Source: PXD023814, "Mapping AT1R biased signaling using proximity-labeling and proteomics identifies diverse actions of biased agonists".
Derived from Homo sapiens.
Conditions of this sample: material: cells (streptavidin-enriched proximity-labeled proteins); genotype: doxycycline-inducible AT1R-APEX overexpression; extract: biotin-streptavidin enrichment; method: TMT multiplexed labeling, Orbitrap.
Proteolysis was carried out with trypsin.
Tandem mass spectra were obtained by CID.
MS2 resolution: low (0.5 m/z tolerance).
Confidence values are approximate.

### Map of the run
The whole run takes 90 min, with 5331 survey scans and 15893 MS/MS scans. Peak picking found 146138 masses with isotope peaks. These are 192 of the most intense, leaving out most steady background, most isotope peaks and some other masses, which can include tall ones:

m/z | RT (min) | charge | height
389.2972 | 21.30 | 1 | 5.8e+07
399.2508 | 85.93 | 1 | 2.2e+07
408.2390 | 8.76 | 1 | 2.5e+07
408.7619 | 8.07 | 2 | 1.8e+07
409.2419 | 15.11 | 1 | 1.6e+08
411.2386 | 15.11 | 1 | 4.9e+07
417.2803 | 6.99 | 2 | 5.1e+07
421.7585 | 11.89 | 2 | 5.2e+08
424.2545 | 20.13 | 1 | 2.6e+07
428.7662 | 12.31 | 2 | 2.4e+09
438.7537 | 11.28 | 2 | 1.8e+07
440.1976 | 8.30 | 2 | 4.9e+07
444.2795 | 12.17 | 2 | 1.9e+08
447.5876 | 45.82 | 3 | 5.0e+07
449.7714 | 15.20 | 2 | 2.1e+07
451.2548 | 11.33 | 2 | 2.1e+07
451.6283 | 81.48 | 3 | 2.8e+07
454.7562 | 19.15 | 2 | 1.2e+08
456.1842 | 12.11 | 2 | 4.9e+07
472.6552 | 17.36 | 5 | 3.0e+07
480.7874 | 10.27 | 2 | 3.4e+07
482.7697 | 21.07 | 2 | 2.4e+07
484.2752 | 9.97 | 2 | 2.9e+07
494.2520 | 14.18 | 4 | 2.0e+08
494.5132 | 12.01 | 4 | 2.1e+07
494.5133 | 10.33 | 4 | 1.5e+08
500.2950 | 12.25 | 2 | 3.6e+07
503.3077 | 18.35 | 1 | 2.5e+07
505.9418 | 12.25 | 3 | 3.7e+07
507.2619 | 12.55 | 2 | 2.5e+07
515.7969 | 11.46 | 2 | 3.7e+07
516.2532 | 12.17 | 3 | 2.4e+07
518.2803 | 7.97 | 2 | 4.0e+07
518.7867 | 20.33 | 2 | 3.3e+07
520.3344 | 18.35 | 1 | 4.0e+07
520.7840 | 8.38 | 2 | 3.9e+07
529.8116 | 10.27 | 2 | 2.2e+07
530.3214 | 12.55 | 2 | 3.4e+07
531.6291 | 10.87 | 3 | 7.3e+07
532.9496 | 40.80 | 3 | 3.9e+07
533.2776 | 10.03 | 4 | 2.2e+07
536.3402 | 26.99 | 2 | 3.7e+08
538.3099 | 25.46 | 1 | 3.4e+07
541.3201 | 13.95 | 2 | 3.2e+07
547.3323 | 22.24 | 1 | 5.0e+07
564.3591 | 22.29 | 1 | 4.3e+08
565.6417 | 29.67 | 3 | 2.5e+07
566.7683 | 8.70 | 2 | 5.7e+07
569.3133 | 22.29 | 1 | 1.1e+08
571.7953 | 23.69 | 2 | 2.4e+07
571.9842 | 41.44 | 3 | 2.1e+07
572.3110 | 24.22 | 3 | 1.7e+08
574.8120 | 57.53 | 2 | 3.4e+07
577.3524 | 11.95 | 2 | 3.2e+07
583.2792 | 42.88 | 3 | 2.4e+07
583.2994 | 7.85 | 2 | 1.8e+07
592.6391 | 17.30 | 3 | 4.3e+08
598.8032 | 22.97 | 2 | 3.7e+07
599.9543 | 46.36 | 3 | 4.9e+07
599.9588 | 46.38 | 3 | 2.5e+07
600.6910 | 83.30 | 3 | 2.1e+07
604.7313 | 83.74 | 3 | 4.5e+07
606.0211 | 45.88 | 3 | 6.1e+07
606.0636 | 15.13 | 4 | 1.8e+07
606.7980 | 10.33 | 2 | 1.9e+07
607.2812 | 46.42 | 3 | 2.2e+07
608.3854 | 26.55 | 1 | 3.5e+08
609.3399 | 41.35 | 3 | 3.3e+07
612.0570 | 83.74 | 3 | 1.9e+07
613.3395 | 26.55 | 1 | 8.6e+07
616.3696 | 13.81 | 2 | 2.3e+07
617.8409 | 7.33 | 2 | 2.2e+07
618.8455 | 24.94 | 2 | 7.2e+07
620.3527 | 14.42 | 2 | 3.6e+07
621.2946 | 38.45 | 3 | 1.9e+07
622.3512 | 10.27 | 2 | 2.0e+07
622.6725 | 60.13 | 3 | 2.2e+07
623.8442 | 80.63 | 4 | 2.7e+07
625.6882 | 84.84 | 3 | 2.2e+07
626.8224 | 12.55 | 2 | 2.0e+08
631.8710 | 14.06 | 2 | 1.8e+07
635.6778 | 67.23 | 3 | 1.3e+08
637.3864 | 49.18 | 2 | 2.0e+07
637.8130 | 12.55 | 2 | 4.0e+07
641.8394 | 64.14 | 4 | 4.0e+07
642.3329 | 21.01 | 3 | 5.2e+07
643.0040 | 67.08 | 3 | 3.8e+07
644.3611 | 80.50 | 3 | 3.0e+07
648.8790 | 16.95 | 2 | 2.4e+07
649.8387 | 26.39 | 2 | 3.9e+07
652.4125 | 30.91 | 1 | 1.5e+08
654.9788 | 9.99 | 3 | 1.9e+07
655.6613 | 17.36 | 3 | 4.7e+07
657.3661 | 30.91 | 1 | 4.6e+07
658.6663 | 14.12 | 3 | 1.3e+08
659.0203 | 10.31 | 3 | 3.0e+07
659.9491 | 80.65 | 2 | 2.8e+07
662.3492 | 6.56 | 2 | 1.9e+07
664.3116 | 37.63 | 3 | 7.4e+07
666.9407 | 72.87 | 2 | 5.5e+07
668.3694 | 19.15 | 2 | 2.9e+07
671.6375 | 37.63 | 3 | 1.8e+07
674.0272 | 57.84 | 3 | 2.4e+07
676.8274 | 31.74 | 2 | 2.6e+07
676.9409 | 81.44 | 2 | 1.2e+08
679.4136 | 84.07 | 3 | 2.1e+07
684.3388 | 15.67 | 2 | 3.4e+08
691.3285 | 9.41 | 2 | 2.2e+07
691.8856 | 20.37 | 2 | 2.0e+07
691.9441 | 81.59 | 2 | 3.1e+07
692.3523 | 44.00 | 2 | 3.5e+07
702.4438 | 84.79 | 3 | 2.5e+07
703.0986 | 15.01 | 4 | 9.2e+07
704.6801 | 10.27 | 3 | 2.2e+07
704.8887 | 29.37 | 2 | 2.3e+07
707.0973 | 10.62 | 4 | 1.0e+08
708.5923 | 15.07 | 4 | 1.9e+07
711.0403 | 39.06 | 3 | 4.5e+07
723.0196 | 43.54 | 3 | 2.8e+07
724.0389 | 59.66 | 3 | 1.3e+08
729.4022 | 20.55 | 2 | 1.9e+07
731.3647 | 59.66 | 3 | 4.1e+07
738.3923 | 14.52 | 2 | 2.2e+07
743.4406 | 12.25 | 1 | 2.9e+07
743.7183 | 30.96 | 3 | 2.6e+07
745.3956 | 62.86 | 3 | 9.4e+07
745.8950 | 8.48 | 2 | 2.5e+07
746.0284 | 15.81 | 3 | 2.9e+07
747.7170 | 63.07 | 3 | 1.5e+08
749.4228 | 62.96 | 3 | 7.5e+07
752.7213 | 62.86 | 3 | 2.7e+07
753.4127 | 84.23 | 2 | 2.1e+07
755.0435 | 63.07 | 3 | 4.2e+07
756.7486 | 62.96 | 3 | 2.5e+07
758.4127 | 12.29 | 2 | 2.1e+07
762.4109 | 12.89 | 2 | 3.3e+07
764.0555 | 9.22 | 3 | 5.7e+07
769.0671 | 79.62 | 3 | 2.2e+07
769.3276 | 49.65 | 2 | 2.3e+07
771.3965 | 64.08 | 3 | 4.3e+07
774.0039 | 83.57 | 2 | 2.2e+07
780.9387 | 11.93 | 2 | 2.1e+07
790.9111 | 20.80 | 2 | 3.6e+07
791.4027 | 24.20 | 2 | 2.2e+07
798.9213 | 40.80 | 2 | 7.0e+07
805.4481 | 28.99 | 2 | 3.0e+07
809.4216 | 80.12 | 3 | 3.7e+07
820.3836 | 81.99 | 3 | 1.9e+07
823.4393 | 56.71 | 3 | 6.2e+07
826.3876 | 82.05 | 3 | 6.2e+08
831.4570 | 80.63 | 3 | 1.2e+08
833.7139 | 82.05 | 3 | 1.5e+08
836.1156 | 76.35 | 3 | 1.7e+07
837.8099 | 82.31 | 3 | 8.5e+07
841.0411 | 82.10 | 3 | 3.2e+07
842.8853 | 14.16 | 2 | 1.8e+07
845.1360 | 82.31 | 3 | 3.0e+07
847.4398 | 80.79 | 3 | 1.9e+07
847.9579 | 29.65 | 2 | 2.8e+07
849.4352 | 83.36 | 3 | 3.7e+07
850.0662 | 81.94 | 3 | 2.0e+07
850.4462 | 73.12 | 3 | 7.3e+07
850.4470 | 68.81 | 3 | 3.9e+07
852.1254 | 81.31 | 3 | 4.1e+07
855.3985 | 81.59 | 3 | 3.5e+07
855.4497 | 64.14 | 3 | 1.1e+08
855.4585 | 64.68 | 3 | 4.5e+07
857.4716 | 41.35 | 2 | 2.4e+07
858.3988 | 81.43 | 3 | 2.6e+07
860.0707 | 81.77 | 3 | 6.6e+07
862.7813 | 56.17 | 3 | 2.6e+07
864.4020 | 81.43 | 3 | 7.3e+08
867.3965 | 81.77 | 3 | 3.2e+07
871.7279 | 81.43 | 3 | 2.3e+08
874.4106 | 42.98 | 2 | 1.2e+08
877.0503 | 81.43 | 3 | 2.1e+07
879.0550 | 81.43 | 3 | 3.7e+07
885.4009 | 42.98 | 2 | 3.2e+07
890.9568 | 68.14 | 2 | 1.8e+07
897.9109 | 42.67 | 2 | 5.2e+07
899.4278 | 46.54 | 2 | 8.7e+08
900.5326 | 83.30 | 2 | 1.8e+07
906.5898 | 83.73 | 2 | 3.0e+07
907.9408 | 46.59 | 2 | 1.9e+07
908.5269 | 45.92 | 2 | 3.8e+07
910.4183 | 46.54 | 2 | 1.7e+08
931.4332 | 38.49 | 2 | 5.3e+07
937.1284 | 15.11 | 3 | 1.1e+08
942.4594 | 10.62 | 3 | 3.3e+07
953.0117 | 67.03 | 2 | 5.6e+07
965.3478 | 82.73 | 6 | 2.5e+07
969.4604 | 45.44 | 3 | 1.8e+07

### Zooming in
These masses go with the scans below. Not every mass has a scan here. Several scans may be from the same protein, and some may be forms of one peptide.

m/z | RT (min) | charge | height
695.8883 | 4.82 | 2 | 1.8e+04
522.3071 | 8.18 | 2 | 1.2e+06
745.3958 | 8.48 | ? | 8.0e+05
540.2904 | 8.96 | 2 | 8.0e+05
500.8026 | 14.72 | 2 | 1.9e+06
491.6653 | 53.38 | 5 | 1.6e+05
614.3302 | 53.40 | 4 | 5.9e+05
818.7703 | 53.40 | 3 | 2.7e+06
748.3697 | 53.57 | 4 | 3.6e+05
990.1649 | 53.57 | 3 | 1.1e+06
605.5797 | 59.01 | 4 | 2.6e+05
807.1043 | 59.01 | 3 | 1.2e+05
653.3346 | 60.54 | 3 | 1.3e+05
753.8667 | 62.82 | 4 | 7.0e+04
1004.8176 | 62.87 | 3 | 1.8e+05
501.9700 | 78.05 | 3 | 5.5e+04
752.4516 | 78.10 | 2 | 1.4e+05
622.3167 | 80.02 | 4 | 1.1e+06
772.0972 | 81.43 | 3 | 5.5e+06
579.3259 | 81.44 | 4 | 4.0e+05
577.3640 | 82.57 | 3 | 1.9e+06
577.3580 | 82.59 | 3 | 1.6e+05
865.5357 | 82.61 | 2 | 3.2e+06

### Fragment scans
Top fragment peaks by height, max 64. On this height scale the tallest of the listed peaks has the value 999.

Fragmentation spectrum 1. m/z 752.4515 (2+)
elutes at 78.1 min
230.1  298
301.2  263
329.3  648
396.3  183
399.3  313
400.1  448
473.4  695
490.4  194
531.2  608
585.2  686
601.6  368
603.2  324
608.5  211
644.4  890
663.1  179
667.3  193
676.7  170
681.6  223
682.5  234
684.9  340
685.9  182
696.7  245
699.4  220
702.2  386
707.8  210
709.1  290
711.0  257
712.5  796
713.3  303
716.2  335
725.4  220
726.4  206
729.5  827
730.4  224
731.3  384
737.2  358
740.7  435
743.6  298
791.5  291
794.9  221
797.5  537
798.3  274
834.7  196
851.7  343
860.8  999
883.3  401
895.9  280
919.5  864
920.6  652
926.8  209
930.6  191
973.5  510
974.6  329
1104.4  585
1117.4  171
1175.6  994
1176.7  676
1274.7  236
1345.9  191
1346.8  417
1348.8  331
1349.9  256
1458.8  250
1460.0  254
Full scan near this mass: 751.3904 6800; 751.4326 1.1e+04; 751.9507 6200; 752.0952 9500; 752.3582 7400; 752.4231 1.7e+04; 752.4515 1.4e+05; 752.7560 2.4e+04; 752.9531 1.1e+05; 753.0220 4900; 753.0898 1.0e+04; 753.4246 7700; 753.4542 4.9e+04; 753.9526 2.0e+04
Possible peptides:
1. [TMT6plex]-VAMLFQPTVLR: 99%
Source protein: Immunoglobulin-like domain-containing receptor 2 (ILDR2, Q71H61)
Peak annotations: 585.2 y5 | 713.3 y6 | 973.5 y8 | 1104.4 y9 | 1175.6 y10 | 329.3 b1 | 400.1 b2 | 531.2 b3 | 644.4 b4 | 791.5 b5 | 919.5 b6 | 1117.4 b8 | 301.2 a1 | 743.6 precursor-H2O++ | 920.6 b6 13C | 974.6 y8 13C | 1176.7 y10 13C

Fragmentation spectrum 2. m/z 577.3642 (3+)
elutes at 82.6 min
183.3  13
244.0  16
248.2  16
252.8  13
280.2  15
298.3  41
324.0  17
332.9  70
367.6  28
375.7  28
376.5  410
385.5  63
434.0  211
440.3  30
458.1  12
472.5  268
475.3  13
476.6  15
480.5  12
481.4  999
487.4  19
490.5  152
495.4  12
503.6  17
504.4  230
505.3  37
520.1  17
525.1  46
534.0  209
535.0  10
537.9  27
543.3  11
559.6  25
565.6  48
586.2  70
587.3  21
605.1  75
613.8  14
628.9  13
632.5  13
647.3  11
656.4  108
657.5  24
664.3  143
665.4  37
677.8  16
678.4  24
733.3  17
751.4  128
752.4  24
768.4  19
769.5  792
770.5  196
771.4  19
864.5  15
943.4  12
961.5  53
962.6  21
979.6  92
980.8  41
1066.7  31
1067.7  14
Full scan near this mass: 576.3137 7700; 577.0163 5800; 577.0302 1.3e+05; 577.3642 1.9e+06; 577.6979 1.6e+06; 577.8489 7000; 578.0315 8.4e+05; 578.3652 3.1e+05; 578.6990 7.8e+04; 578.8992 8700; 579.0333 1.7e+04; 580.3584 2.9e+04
Possible peptides:
1. [TMT6plex]-LLSLLPLSC[Carbamidomethyl]QK[TMT6plex]: 99%
Source protein: Sodium-dependent multivitamin transporter (SLC5A6, Q9Y289)
Peak annotations: 504.4 y2 | 664.3 y3 | 751.4 y4 | 961.5 y6 | 481.4 y6++ | 537.9 y7++ | 656.4 b4 | 769.5 b5 | 385.5 b5++ | 434.0 b6++ | 979.6 b7 | 490.5 b7++ | 1066.7 b8 | 534.0 b8++ | 505.3 y2 13C | 657.5 b4 13C | 665.4 y3 13C | 752.4 y4 13C | 770.5 b5 13C | 962.6 y6 13C | 980.8 b7 13C | 1067.7 b8 13C

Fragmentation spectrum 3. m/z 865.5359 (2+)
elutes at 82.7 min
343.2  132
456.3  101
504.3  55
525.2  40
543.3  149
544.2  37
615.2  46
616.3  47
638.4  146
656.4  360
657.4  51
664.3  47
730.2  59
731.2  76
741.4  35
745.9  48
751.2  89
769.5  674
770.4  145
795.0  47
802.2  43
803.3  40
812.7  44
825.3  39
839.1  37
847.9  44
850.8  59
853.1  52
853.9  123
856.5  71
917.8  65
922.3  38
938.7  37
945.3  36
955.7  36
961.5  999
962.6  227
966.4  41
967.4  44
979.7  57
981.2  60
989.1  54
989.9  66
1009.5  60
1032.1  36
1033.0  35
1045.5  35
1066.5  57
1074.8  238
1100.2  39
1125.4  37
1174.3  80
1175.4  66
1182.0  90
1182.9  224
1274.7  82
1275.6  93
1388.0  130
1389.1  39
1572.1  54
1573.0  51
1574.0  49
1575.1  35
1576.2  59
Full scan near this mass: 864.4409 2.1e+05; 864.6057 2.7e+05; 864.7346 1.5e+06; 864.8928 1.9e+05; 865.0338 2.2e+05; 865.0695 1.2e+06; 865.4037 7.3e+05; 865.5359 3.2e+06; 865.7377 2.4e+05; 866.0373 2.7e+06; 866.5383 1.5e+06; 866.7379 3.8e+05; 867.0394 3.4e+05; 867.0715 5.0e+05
Same neutral mass as scan 2, at another charge and at about the same time. Recurring here: scan 2's b4, b5, b7, y2, y3, y4 and y6.
Possible peptides:
1. [TMT6plex]-LLSLLPLSC[Carbamidomethyl]QK[TMT6plex]: 99%
Source protein: Sodium-dependent multivitamin transporter (SLC5A6, Q9Y289)
Peak annotations: 504.3 y2 | 664.3 y3 | 751.2 y4 | 961.5 y6 | 1274.7 y9 | 1388.0 y10 | 343.2 b1 | 456.3 b2 | 543.3 b3 | 656.4 b4 | 769.5 b5 | 979.7 b7 | 638.4 b4-H2O | 856.5 precursor-H2O++ | 544.2 b3 13C | 657.4 b4 13C | 770.4 b5 13C | 962.6 y6 13C | 1389.1 y10 13C

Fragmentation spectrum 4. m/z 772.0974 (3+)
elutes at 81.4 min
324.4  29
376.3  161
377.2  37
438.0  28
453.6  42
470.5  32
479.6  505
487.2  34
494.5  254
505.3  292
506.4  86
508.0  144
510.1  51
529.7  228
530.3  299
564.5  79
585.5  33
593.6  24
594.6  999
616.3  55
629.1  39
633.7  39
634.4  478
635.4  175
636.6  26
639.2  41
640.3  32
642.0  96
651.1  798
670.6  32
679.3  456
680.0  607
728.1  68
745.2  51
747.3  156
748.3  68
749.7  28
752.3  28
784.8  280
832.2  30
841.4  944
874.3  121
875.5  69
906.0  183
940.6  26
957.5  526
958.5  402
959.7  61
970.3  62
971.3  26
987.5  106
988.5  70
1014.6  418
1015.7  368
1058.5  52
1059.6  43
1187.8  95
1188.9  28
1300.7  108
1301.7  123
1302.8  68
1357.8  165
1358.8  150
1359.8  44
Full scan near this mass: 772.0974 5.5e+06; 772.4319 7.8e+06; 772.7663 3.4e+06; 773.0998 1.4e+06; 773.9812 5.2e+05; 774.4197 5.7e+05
Possible peptides:
1. [TMT6plex]-EADTVELAELGPLLEEK[TMT6plex]: 99%
Source protein: Adiponectin receptor protein 1 (ADIPOR1, Q96A54)
Peak annotations: 376.3 y1 | 505.3 y2 | 634.4 y3 | 747.3 y4 | 957.5 y6 | 479.6 y6++ | 1014.6 y7 | 508.0 y7++ | 564.5 y8++ | 874.3 b6 | 987.5 b7 | 494.5 b7++ | 1058.5 b8 | 529.7 b8++ | 594.6 b9++ | 1300.7 b10 | 651.1 b10++ | 1357.8 b11 | 679.3 b11++ | 728.1 b12++ | 841.4 b14++ | 487.2 y2-H2O | 616.3 y3-H2O | 940.6 y6-NH3 | 642.0 b10-H2O++ | 377.2 y1 13C | 506.4 y2 13C | 635.4 y3 13C | 748.3 y4 13C | 875.5 b6 13C | 958.5 y6 13C | 988.5 b7 13C | 1059.6 b8 13C | 1358.8 b11 13C

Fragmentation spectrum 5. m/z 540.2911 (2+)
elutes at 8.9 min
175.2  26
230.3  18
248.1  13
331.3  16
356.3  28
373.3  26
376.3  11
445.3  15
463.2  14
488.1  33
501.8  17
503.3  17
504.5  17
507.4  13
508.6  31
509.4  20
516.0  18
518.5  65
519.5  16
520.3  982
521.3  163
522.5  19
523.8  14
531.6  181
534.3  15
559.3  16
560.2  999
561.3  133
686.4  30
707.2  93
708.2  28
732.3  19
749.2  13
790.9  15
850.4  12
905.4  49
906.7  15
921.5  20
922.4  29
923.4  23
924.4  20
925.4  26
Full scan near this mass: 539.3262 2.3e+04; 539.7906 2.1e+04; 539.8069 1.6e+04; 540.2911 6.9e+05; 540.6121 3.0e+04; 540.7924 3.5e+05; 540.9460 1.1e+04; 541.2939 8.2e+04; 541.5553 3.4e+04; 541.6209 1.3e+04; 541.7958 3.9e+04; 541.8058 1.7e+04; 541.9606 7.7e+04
Possible peptides:
1. [TMT6plex]-TNDFPTR: 98%
Source protein: Immunoglobulin-like domain-containing receptor 2 (ILDR2, Q71H61)
Peak annotations: 175.2 y1 | 373.3 y3 | 520.3 y4 | 560.2 b3 | 707.2 b4 | 905.4 b6 | 356.3 y3-NH3 | 531.6 precursor-H2O++ | 521.3 y4 13C | 561.3 b3 13C | 708.2 b4 13C

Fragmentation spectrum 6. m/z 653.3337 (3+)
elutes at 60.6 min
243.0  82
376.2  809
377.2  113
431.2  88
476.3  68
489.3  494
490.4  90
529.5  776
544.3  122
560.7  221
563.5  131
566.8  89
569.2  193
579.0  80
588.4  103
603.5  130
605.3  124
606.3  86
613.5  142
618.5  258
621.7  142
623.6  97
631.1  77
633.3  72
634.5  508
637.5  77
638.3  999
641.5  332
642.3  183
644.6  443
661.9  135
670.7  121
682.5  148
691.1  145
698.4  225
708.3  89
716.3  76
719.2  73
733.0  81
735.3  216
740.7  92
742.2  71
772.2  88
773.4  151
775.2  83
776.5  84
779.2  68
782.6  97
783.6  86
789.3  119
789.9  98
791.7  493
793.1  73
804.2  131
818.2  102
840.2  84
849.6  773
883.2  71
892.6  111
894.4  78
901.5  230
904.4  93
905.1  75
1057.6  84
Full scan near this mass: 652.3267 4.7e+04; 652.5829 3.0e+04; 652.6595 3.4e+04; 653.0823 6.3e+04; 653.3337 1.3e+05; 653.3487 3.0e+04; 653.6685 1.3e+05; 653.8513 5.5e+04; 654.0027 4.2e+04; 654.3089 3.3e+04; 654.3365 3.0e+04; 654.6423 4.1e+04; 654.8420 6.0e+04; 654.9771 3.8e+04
Possible peptides:
1. [Acetyl]-SMPDAM[Oxidation]PLPGVGEELK[TMT6plex]: 98%
Source protein: S-adenosylhomocysteine hydrolase-like protein 1 (AHCYL1, O43865)
Peak annotations: 376.2 y1 | 489.3 y2 | 618.5 y3 | 804.2 y5 | 1057.6 y8 | 529.5 y8++ | 634.5 y10++ | 708.3 y11++ | 849.6 y14++ | 544.3 b5 | 691.1 b6 | 901.5 b8 | 670.7 b13++ | 735.3 b14++ | 791.7 b15++ | 243.0 b2-H2O | 883.2 b8-H2O | 661.9 b13-H2O++ | 377.2 y1 13C | 490.4 y2 13C

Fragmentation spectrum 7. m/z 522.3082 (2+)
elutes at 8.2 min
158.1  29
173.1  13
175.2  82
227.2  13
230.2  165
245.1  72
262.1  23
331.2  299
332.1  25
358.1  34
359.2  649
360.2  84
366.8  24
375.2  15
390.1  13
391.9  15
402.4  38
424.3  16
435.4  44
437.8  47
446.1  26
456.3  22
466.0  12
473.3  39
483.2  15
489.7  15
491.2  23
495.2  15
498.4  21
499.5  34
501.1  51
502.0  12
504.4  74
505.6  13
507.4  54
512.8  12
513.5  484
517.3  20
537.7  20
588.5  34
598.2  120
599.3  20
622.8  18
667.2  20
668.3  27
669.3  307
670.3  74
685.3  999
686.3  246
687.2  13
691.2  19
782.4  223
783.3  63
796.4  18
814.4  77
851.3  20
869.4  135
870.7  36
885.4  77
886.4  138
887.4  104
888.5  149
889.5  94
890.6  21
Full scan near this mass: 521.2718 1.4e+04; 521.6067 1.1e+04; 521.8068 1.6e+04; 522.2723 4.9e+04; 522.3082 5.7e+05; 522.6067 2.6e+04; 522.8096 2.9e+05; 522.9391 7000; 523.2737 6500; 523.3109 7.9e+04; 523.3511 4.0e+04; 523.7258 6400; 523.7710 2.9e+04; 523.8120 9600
Possible peptides:
1. [TMT6plex]-EPAAAISR: 99%
Source protein: Drebrin-like protein (DBNL, Q9UJU6)
Peak annotations: 175.2 y1 | 262.1 y2 | 446.1 y4 | 588.5 y6 | 685.3 y7 | 359.2 b1 | 456.3 b2 | 598.2 b4 | 669.3 b5 | 782.4 b6 | 869.4 b7 | 158.1 y1-NH3 | 245.1 y2-NH3 | 358.1 y3-NH3 | 668.3 y7-NH3 | 331.2 a1 | 513.5 precursor-H2O++ | 360.2 b1 13C | 599.3 b4 13C | 670.3 b5 13C | 686.3 y7 13C | 783.3 b6 13C

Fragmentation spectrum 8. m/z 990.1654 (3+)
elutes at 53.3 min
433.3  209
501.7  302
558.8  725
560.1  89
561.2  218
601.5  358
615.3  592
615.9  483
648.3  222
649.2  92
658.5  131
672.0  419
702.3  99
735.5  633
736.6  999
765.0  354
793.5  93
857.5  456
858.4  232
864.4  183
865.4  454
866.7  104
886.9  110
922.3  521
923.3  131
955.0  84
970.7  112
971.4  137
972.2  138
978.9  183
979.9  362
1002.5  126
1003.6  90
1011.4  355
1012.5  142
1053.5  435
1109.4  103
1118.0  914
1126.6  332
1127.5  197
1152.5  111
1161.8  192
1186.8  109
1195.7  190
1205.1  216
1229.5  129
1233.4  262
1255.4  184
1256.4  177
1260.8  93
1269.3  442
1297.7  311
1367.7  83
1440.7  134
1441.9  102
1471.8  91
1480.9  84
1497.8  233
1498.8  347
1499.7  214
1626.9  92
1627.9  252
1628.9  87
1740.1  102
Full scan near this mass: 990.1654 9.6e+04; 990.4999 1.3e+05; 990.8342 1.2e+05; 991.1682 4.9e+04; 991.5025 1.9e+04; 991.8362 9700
Possible peptides:
1. [TMT6plex]-EIETYHNLLEGGQEDFESSGAGK[TMT6plex]: 98%
Source protein: Keratin, type I cytoskeletal 9 (KRT9, P35527) (or a close relative), a common contaminant
Peak annotations: 433.3 y2 | 561.2 y4 | 648.3 y5 | 735.5 y6 | 864.4 y7 | 1011.4 y8 | 1126.6 y9 | 1255.4 y10 | 1440.7 y12 | 1497.8 y13 | 1626.9 y14 | 1740.1 y15 | 601.5 b3 | 865.4 b5 | 1002.5 b6 | 501.7 b6++ | 558.8 b7++ | 1229.5 b8 | 615.3 b8++ | 672.0 b9++ | 1471.8 b10 | 736.6 b10++ | 765.0 b11++ | 793.5 b12++ | 857.5 b13++ | 922.3 b14++ | 979.9 b15++ | 1053.5 b16++ | 1118.0 b17++ | 1233.4 b20++ | 970.7 b15-H2O++ | 1195.7 b19-H2O++ | 702.3 b4 or y18+++ | 649.2 y5 13C | 1003.6 b6 13C | 1012.5 y8 13C | 1127.5 y9 13C | 1256.4 y10 13C | 1441.9 y12 13C

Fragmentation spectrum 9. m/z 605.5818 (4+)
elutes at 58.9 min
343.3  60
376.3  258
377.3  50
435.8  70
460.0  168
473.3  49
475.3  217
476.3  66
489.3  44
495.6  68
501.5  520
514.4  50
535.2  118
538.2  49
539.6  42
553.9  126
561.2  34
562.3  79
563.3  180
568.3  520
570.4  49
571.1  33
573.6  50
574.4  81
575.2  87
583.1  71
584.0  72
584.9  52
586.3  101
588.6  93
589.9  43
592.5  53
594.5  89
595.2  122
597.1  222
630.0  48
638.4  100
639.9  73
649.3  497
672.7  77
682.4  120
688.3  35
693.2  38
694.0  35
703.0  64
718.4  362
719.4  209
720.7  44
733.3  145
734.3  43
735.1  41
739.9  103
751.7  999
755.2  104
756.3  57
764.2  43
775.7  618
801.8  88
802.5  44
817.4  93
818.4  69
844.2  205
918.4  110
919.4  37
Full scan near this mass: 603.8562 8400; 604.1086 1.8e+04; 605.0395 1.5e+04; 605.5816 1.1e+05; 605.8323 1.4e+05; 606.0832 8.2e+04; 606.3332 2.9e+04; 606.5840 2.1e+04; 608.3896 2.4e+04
Possible peptides:
1. [TMT6plex]-LPYDVTPEQALAHEEVK[TMT6plex] plus a sodium ion in place of a proton (+21.982 Da), site not determined: 90%
Source protein: Ras GTPase-activating-like protein IQGAP1 (IQGAP1, P46940)
Peak annotations: 376.3 y1 | 475.3 y2 | 733.3 y4 | 563.3 y8++ | 703.0 y10++ | 751.7 y11++ | 501.5 y11+++ | 801.8 y12++ | 535.2 y12+++ | 568.3 y13+++ | 343.3 b1 | 718.4 b4 | 817.4 b5 | 918.4 b6 | 739.9 b11++ | 775.7 b12++ | 844.2 b13++ | 586.3 y3-H2O or b3-NH3 | 377.3 y1 13C | 476.3 y2 13C | 719.4 b4 13C | 734.3 y4 13C | 919.4 b6 13C

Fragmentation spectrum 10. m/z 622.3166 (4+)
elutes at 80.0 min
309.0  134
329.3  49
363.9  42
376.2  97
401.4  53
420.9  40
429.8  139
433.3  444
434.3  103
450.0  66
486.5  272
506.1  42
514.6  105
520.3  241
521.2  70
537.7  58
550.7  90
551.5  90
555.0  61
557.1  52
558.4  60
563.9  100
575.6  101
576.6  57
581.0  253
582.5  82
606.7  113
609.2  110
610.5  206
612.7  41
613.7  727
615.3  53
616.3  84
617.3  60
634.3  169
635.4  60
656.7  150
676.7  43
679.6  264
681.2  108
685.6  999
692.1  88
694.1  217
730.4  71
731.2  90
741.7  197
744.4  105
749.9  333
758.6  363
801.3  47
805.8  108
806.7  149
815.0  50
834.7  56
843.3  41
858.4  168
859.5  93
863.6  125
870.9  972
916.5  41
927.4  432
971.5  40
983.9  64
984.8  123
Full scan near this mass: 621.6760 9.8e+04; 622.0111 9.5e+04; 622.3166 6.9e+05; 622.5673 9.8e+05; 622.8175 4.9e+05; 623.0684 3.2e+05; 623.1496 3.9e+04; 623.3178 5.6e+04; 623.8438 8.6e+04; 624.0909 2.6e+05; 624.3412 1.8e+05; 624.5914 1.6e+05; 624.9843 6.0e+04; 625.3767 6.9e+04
Possible peptides:
1. [TMT6plex]-VAGTGEGGLEEMVEELNSGK[TMT6plex] plus a sodium ion in place of a proton (+21.982 Da), site not determined: 90%
Source protein: Drebrin-like protein (DBNL, Q9UJU6)
Peak annotations: 376.2 y1 | 433.3 y2 | 520.3 y3 | 634.3 y4 | 563.9 y8++ | 694.1 y10++ | 758.6 y11++ | 815.0 y12++ | 843.3 y13++ | 329.3 b1 | 558.4 b4 | 744.4 b6 | 801.3 b7 | 858.4 b8 | 971.5 b9 | 550.7 b10++ | 681.2 b12++ | 870.9 b15++ | 927.4 b16++ | 616.3 y4-H2O | 434.3 y2 13C | 521.2 y3 13C | 635.4 y4 13C | 859.5 b8 13C

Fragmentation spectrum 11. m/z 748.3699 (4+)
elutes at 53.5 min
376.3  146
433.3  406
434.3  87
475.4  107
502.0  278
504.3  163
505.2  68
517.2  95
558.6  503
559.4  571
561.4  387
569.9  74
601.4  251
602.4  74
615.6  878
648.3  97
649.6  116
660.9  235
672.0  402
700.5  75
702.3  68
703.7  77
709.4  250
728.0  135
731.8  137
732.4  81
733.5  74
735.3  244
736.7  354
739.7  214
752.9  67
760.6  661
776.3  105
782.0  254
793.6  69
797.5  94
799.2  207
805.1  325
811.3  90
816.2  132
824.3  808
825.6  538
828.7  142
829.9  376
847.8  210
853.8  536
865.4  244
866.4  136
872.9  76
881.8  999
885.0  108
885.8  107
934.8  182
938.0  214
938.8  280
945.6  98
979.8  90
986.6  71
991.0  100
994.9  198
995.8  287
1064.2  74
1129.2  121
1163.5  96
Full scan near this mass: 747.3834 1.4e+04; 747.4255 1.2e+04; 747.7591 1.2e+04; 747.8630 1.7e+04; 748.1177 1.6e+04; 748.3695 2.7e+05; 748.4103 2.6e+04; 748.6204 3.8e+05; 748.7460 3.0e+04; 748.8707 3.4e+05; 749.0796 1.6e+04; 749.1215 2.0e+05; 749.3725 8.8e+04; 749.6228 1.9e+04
Against scan 8, this peptide measures about 21.98 Da heavier. Shared peaks include that scan's b8++, b9++, b10++, b12++, y2, y4, y5 and y6. Shifted by that mass, divided by the ion's charge: that scan's b15++ to 991.0.
Possible peptides:
1. [TMT6plex]-EIETYHNLLEGGQEDFESSGAGK[TMT6plex] + a sodium ion in place of a proton (+21.982 Da) (site open): 90%
Source protein: Keratin, type I cytoskeletal 9 (KRT9, P35527) (or a close relative), a common contaminant
Peak annotations: 376.3 y1 | 433.3 y2 | 504.3 y3 | 561.4 y4 | 648.3 y5 | 735.3 y6 | 731.8 y12++ | 760.6 y13++ | 881.8 y15++ | 938.0 y16++ | 994.9 y17++ | 709.4 y18+++ | 797.5 y20+++ | 601.4 b3 | 702.3 b4 | 865.4 b5 | 502.0 b6++ | 615.6 b8++ | 672.0 b9++ | 736.7 b10++ | 793.6 b12++ | 991.0 b15++ | 434.3 y2 13C | 505.2 y3 13C | 602.4 b3 13C | 866.4 b5 13C

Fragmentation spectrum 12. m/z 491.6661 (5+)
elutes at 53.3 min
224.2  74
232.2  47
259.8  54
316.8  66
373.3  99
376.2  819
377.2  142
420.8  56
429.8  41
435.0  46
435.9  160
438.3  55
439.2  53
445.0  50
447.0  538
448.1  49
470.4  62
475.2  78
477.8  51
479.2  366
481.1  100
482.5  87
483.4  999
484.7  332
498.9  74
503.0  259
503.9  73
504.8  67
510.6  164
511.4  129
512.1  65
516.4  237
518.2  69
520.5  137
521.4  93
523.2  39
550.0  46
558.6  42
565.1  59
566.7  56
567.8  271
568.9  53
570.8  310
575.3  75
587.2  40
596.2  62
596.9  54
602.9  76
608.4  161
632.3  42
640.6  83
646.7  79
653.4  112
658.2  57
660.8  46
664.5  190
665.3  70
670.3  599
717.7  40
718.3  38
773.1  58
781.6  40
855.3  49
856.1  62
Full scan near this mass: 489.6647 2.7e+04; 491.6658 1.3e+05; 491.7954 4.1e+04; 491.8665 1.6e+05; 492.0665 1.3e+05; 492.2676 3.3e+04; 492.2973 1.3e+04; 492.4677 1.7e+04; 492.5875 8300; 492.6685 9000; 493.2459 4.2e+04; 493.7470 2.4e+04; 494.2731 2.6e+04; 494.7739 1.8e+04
Possible peptides:
1. LGEHNIEVLEGNEQFINAAK[TMT6plex]: 99%
Source protein: Serine protease 1 (PRSS1, P07477) (or a close relative)
Peak annotations: 376.2 y1 | 518.2 y3 | 373.3 y5++ | 510.6 y7++ | 660.8 y10++ | 664.5 b6 | 567.8 b10++ | 653.4 b12++ | 377.2 y1 13C

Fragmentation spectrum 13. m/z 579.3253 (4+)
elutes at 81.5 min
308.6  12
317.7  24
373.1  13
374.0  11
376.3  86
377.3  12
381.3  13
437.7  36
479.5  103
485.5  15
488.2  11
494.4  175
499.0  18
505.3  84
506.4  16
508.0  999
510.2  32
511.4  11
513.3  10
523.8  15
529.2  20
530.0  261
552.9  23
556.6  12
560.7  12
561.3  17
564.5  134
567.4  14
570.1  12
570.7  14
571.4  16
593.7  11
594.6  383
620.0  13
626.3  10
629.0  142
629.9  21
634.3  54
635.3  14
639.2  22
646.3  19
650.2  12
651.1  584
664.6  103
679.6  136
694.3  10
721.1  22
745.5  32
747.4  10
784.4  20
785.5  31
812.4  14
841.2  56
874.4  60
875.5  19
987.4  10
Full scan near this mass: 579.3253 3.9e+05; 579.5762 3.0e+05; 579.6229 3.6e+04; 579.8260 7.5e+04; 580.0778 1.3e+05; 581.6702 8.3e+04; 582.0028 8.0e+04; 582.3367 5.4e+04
The same neutral mass as scan 4, in a different charge state and at about the same time. Shared peaks include scan 4's b11++, b14++, y1, y2, y3, y6++, y7++ and y8++.
Possible peptides:
1. [TMT6plex]-EADTVELAELGPLLEEK[TMT6plex]: 99%
Source protein: Adiponectin receptor protein 1 (ADIPOR1, Q96A54)
Peak annotations: 376.3 y1 | 505.3 y2 | 634.3 y3 | 317.7 y3++ | 479.5 y6++ | 508.0 y7++ | 564.5 y8++ | 629.0 y9++ | 664.6 y10++ | 721.1 y11++ | 785.5 y12++ | 745.5 b5 | 874.4 b6 | 437.7 b6++ | 494.4 b7++ | 530.0 b8++ | 594.6 b9++ | 651.1 b10++ | 679.6 b11++ | 841.2 b14++ | 377.3 y1 13C | 506.4 y2 13C | 635.3 y3 13C | 875.5 b6 13C

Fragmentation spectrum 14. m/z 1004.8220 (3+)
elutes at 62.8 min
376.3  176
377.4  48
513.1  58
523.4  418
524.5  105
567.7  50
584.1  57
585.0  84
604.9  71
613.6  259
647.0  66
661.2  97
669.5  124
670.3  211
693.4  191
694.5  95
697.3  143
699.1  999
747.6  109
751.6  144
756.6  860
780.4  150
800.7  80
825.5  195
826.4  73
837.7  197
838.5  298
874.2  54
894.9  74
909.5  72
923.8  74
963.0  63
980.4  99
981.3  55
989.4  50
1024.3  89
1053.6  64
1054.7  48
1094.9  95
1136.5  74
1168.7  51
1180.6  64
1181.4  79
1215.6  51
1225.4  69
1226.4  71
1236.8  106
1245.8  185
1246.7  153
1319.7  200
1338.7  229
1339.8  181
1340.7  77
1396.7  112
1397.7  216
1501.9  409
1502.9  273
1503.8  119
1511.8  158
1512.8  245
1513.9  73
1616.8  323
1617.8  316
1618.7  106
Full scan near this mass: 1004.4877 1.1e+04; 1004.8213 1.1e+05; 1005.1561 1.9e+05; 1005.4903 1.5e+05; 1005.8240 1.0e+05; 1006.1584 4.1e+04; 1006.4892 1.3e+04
Possible peptides:
1. [TMT6plex]-PEGALQNNDGLYDPDC[Carbamidomethyl]DESGLFK[TMT6plex]: 99%
Source protein: Epithelial cell adhesion molecule (EPCAM, P16422)
Peak annotations: 376.3 y1 | 523.4 y2 | 693.4 y4 | 780.4 y5 | 909.5 y6 | 1024.3 y7 | 1396.7 y10 | 699.1 y10++ | 1511.8 y11 | 756.6 y11++ | 837.7 y12++ | 980.4 y15++ | 1094.9 y17++ | 697.3 b5 | 825.5 b6 | 1053.6 b8 | 1168.7 b9 | 585.0 b9++ | 1338.7 b11 | 670.3 b11++ | 1501.9 b12 | 751.6 b12++ | 1616.8 b13 | 1245.8 b21++ | 747.6 y11-H2O++ | 1236.8 b21-H2O++ | 377.4 y1 13C | 524.5 y2 13C | 694.5 y4 13C | 826.4 b6 13C | 1054.7 b8 13C | 1339.8 b11 13C | 1502.9 b12 13C | 1617.8 b13 13C

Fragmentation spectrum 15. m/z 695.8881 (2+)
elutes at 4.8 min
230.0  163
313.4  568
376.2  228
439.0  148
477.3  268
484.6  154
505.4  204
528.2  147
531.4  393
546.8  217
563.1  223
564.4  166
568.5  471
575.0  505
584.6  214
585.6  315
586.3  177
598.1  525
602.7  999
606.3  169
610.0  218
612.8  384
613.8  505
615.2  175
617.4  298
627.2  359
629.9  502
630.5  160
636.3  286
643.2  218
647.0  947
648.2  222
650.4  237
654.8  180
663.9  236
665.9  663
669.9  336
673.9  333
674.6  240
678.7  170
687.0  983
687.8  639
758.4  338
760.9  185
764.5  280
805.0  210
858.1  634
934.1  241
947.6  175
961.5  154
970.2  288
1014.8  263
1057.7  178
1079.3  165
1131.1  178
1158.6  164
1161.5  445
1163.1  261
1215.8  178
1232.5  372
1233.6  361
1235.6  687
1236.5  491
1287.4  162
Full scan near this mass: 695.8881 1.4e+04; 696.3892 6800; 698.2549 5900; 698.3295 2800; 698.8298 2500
Possible peptides: not identified

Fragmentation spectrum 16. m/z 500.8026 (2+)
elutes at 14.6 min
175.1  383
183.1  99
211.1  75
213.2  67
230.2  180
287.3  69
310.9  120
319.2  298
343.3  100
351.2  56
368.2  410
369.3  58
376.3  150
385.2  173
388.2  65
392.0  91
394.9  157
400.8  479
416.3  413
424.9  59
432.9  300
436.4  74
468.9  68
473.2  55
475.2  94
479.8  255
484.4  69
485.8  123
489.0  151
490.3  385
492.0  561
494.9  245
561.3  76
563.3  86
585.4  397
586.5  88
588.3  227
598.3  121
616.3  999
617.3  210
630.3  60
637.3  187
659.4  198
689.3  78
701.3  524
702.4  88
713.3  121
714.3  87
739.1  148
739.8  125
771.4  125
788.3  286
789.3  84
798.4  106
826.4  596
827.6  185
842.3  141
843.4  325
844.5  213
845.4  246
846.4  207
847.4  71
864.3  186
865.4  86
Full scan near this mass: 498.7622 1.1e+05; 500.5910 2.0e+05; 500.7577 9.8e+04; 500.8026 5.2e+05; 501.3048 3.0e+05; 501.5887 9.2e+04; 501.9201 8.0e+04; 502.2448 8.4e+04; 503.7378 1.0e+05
Possible peptides:
1. [TMT6plex]-GESIPIR: 60%
Source protein: Vacuolar protein sorting-associated protein 26B (VPS26B, Q4G0F5) (or a close relative), if the peptide is right
Peak annotations: 175.1 y1 | 385.2 y3 | 585.4 y5 | 287.3 b1 | 416.3 b2 | 616.3 b4 | 713.3 b5 | 826.4 b6 | 368.2 y3-NH3 | 598.3 b4-H2O | 388.2 a2 | 588.3 a4 | 492.0 precursor-H2O++ | 369.3 y3-NH3 13C | 586.5 y5 13C | 617.3 b4 13C | 827.6 b6 13C

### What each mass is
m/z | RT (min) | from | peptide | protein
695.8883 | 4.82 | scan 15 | unlabelled | -
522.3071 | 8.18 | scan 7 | [TMT6plex]-EPAAAISR | DBNL
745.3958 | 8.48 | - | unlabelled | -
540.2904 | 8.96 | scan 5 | [TMT6plex]-TNDFPTR | ILDR2
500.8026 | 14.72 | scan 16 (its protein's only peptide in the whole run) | [TMT6plex]-GESIPIR (uncertain) | VPS26B (or a close relative), if the peptide is right (rests on one peptide)
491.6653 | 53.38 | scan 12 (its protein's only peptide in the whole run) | LGEHNIEVLEGNEQFINAAK[TMT6plex] | PRSS1 (or a close relative) (rests on one peptide)
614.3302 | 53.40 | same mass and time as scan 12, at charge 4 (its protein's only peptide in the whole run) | LGEHNIEVLEGNEQFINAAK[TMT6plex] | PRSS1 (or a close relative) (rests on one peptide)
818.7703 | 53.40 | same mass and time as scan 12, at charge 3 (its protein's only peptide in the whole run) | LGEHNIEVLEGNEQFINAAK[TMT6plex] | PRSS1 (or a close relative) (rests on one peptide)
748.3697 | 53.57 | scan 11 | [TMT6plex]-EIETYHNLLEGGQEDFESSGAGK[TMT6plex] plus a sodium ion in place of a proton (+21.982 Da), site not determined | KRT9 (or a close relative), a contaminant
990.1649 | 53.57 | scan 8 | [TMT6plex]-EIETYHNLLEGGQEDFESSGAGK[TMT6plex] | KRT9 (or a close relative), a contaminant
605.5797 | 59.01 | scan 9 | [TMT6plex]-LPYDVTPEQALAHEEVK[TMT6plex] with a sodium ion in place of a proton (+21.982 Da); the site is not settled | IQGAP1
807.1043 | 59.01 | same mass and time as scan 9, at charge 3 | [TMT6plex]-LPYDVTPEQALAHEEVK[TMT6plex] and a sodium ion in place of a proton (+21.982 Da), position not fixed by the fragments | IQGAP1
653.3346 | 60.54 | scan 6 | [Acetyl]-SMPDAM[Oxidation]PLPGVGEELK[TMT6plex] | AHCYL1
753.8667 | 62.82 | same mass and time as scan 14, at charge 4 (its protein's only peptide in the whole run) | [TMT6plex]-PEGALQNNDGLYDPDC[Carbamidomethyl]DESGLFK[TMT6plex] | EPCAM (rests on one peptide)
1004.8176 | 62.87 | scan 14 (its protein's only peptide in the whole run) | [TMT6plex]-PEGALQNNDGLYDPDC[Carbamidomethyl]DESGLFK[TMT6plex] | EPCAM (rests on one peptide)
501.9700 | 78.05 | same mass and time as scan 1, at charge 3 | [TMT6plex]-VAMLFQPTVLR | ILDR2
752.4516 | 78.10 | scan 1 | [TMT6plex]-VAMLFQPTVLR | ILDR2
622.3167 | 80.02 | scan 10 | [TMT6plex]-VAGTGEGGLEEMVEELNSGK[TMT6plex] + a sodium ion in place of a proton (+21.982 Da) (site open) | DBNL
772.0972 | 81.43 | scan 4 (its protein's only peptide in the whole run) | [TMT6plex]-EADTVELAELGPLLEEK[TMT6plex] | ADIPOR1 (rests on one peptide)
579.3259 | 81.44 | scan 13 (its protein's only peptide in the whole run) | [TMT6plex]-EADTVELAELGPLLEEK[TMT6plex] | ADIPOR1 (rests on one peptide)
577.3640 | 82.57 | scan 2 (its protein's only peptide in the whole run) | [TMT6plex]-LLSLLPLSC[Carbamidomethyl]QK[TMT6plex] | SLC5A6 (rests on one peptide)
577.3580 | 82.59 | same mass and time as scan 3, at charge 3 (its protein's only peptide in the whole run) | [TMT6plex]-LLSLLPLSC[Carbamidomethyl]QK[TMT6plex] | SLC5A6 (rests on one peptide)
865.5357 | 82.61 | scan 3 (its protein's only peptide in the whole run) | [TMT6plex]-LLSLLPLSC[Carbamidomethyl]QK[TMT6plex] | SLC5A6 (rests on one peptide)

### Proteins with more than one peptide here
- Scans 1 and 5: 2 peptides of Immunoglobulin-like domain-containing receptor 2 (ILDR2, Q71H61). These scans cover residues 31-41 and 628-634 of its 639 residues.
- Scans 7 and 10: 2 peptides of Drebrin-like protein (DBNL, Q9UJU6). These scans cover residues 42-61 and 300-307 of its 430 residues.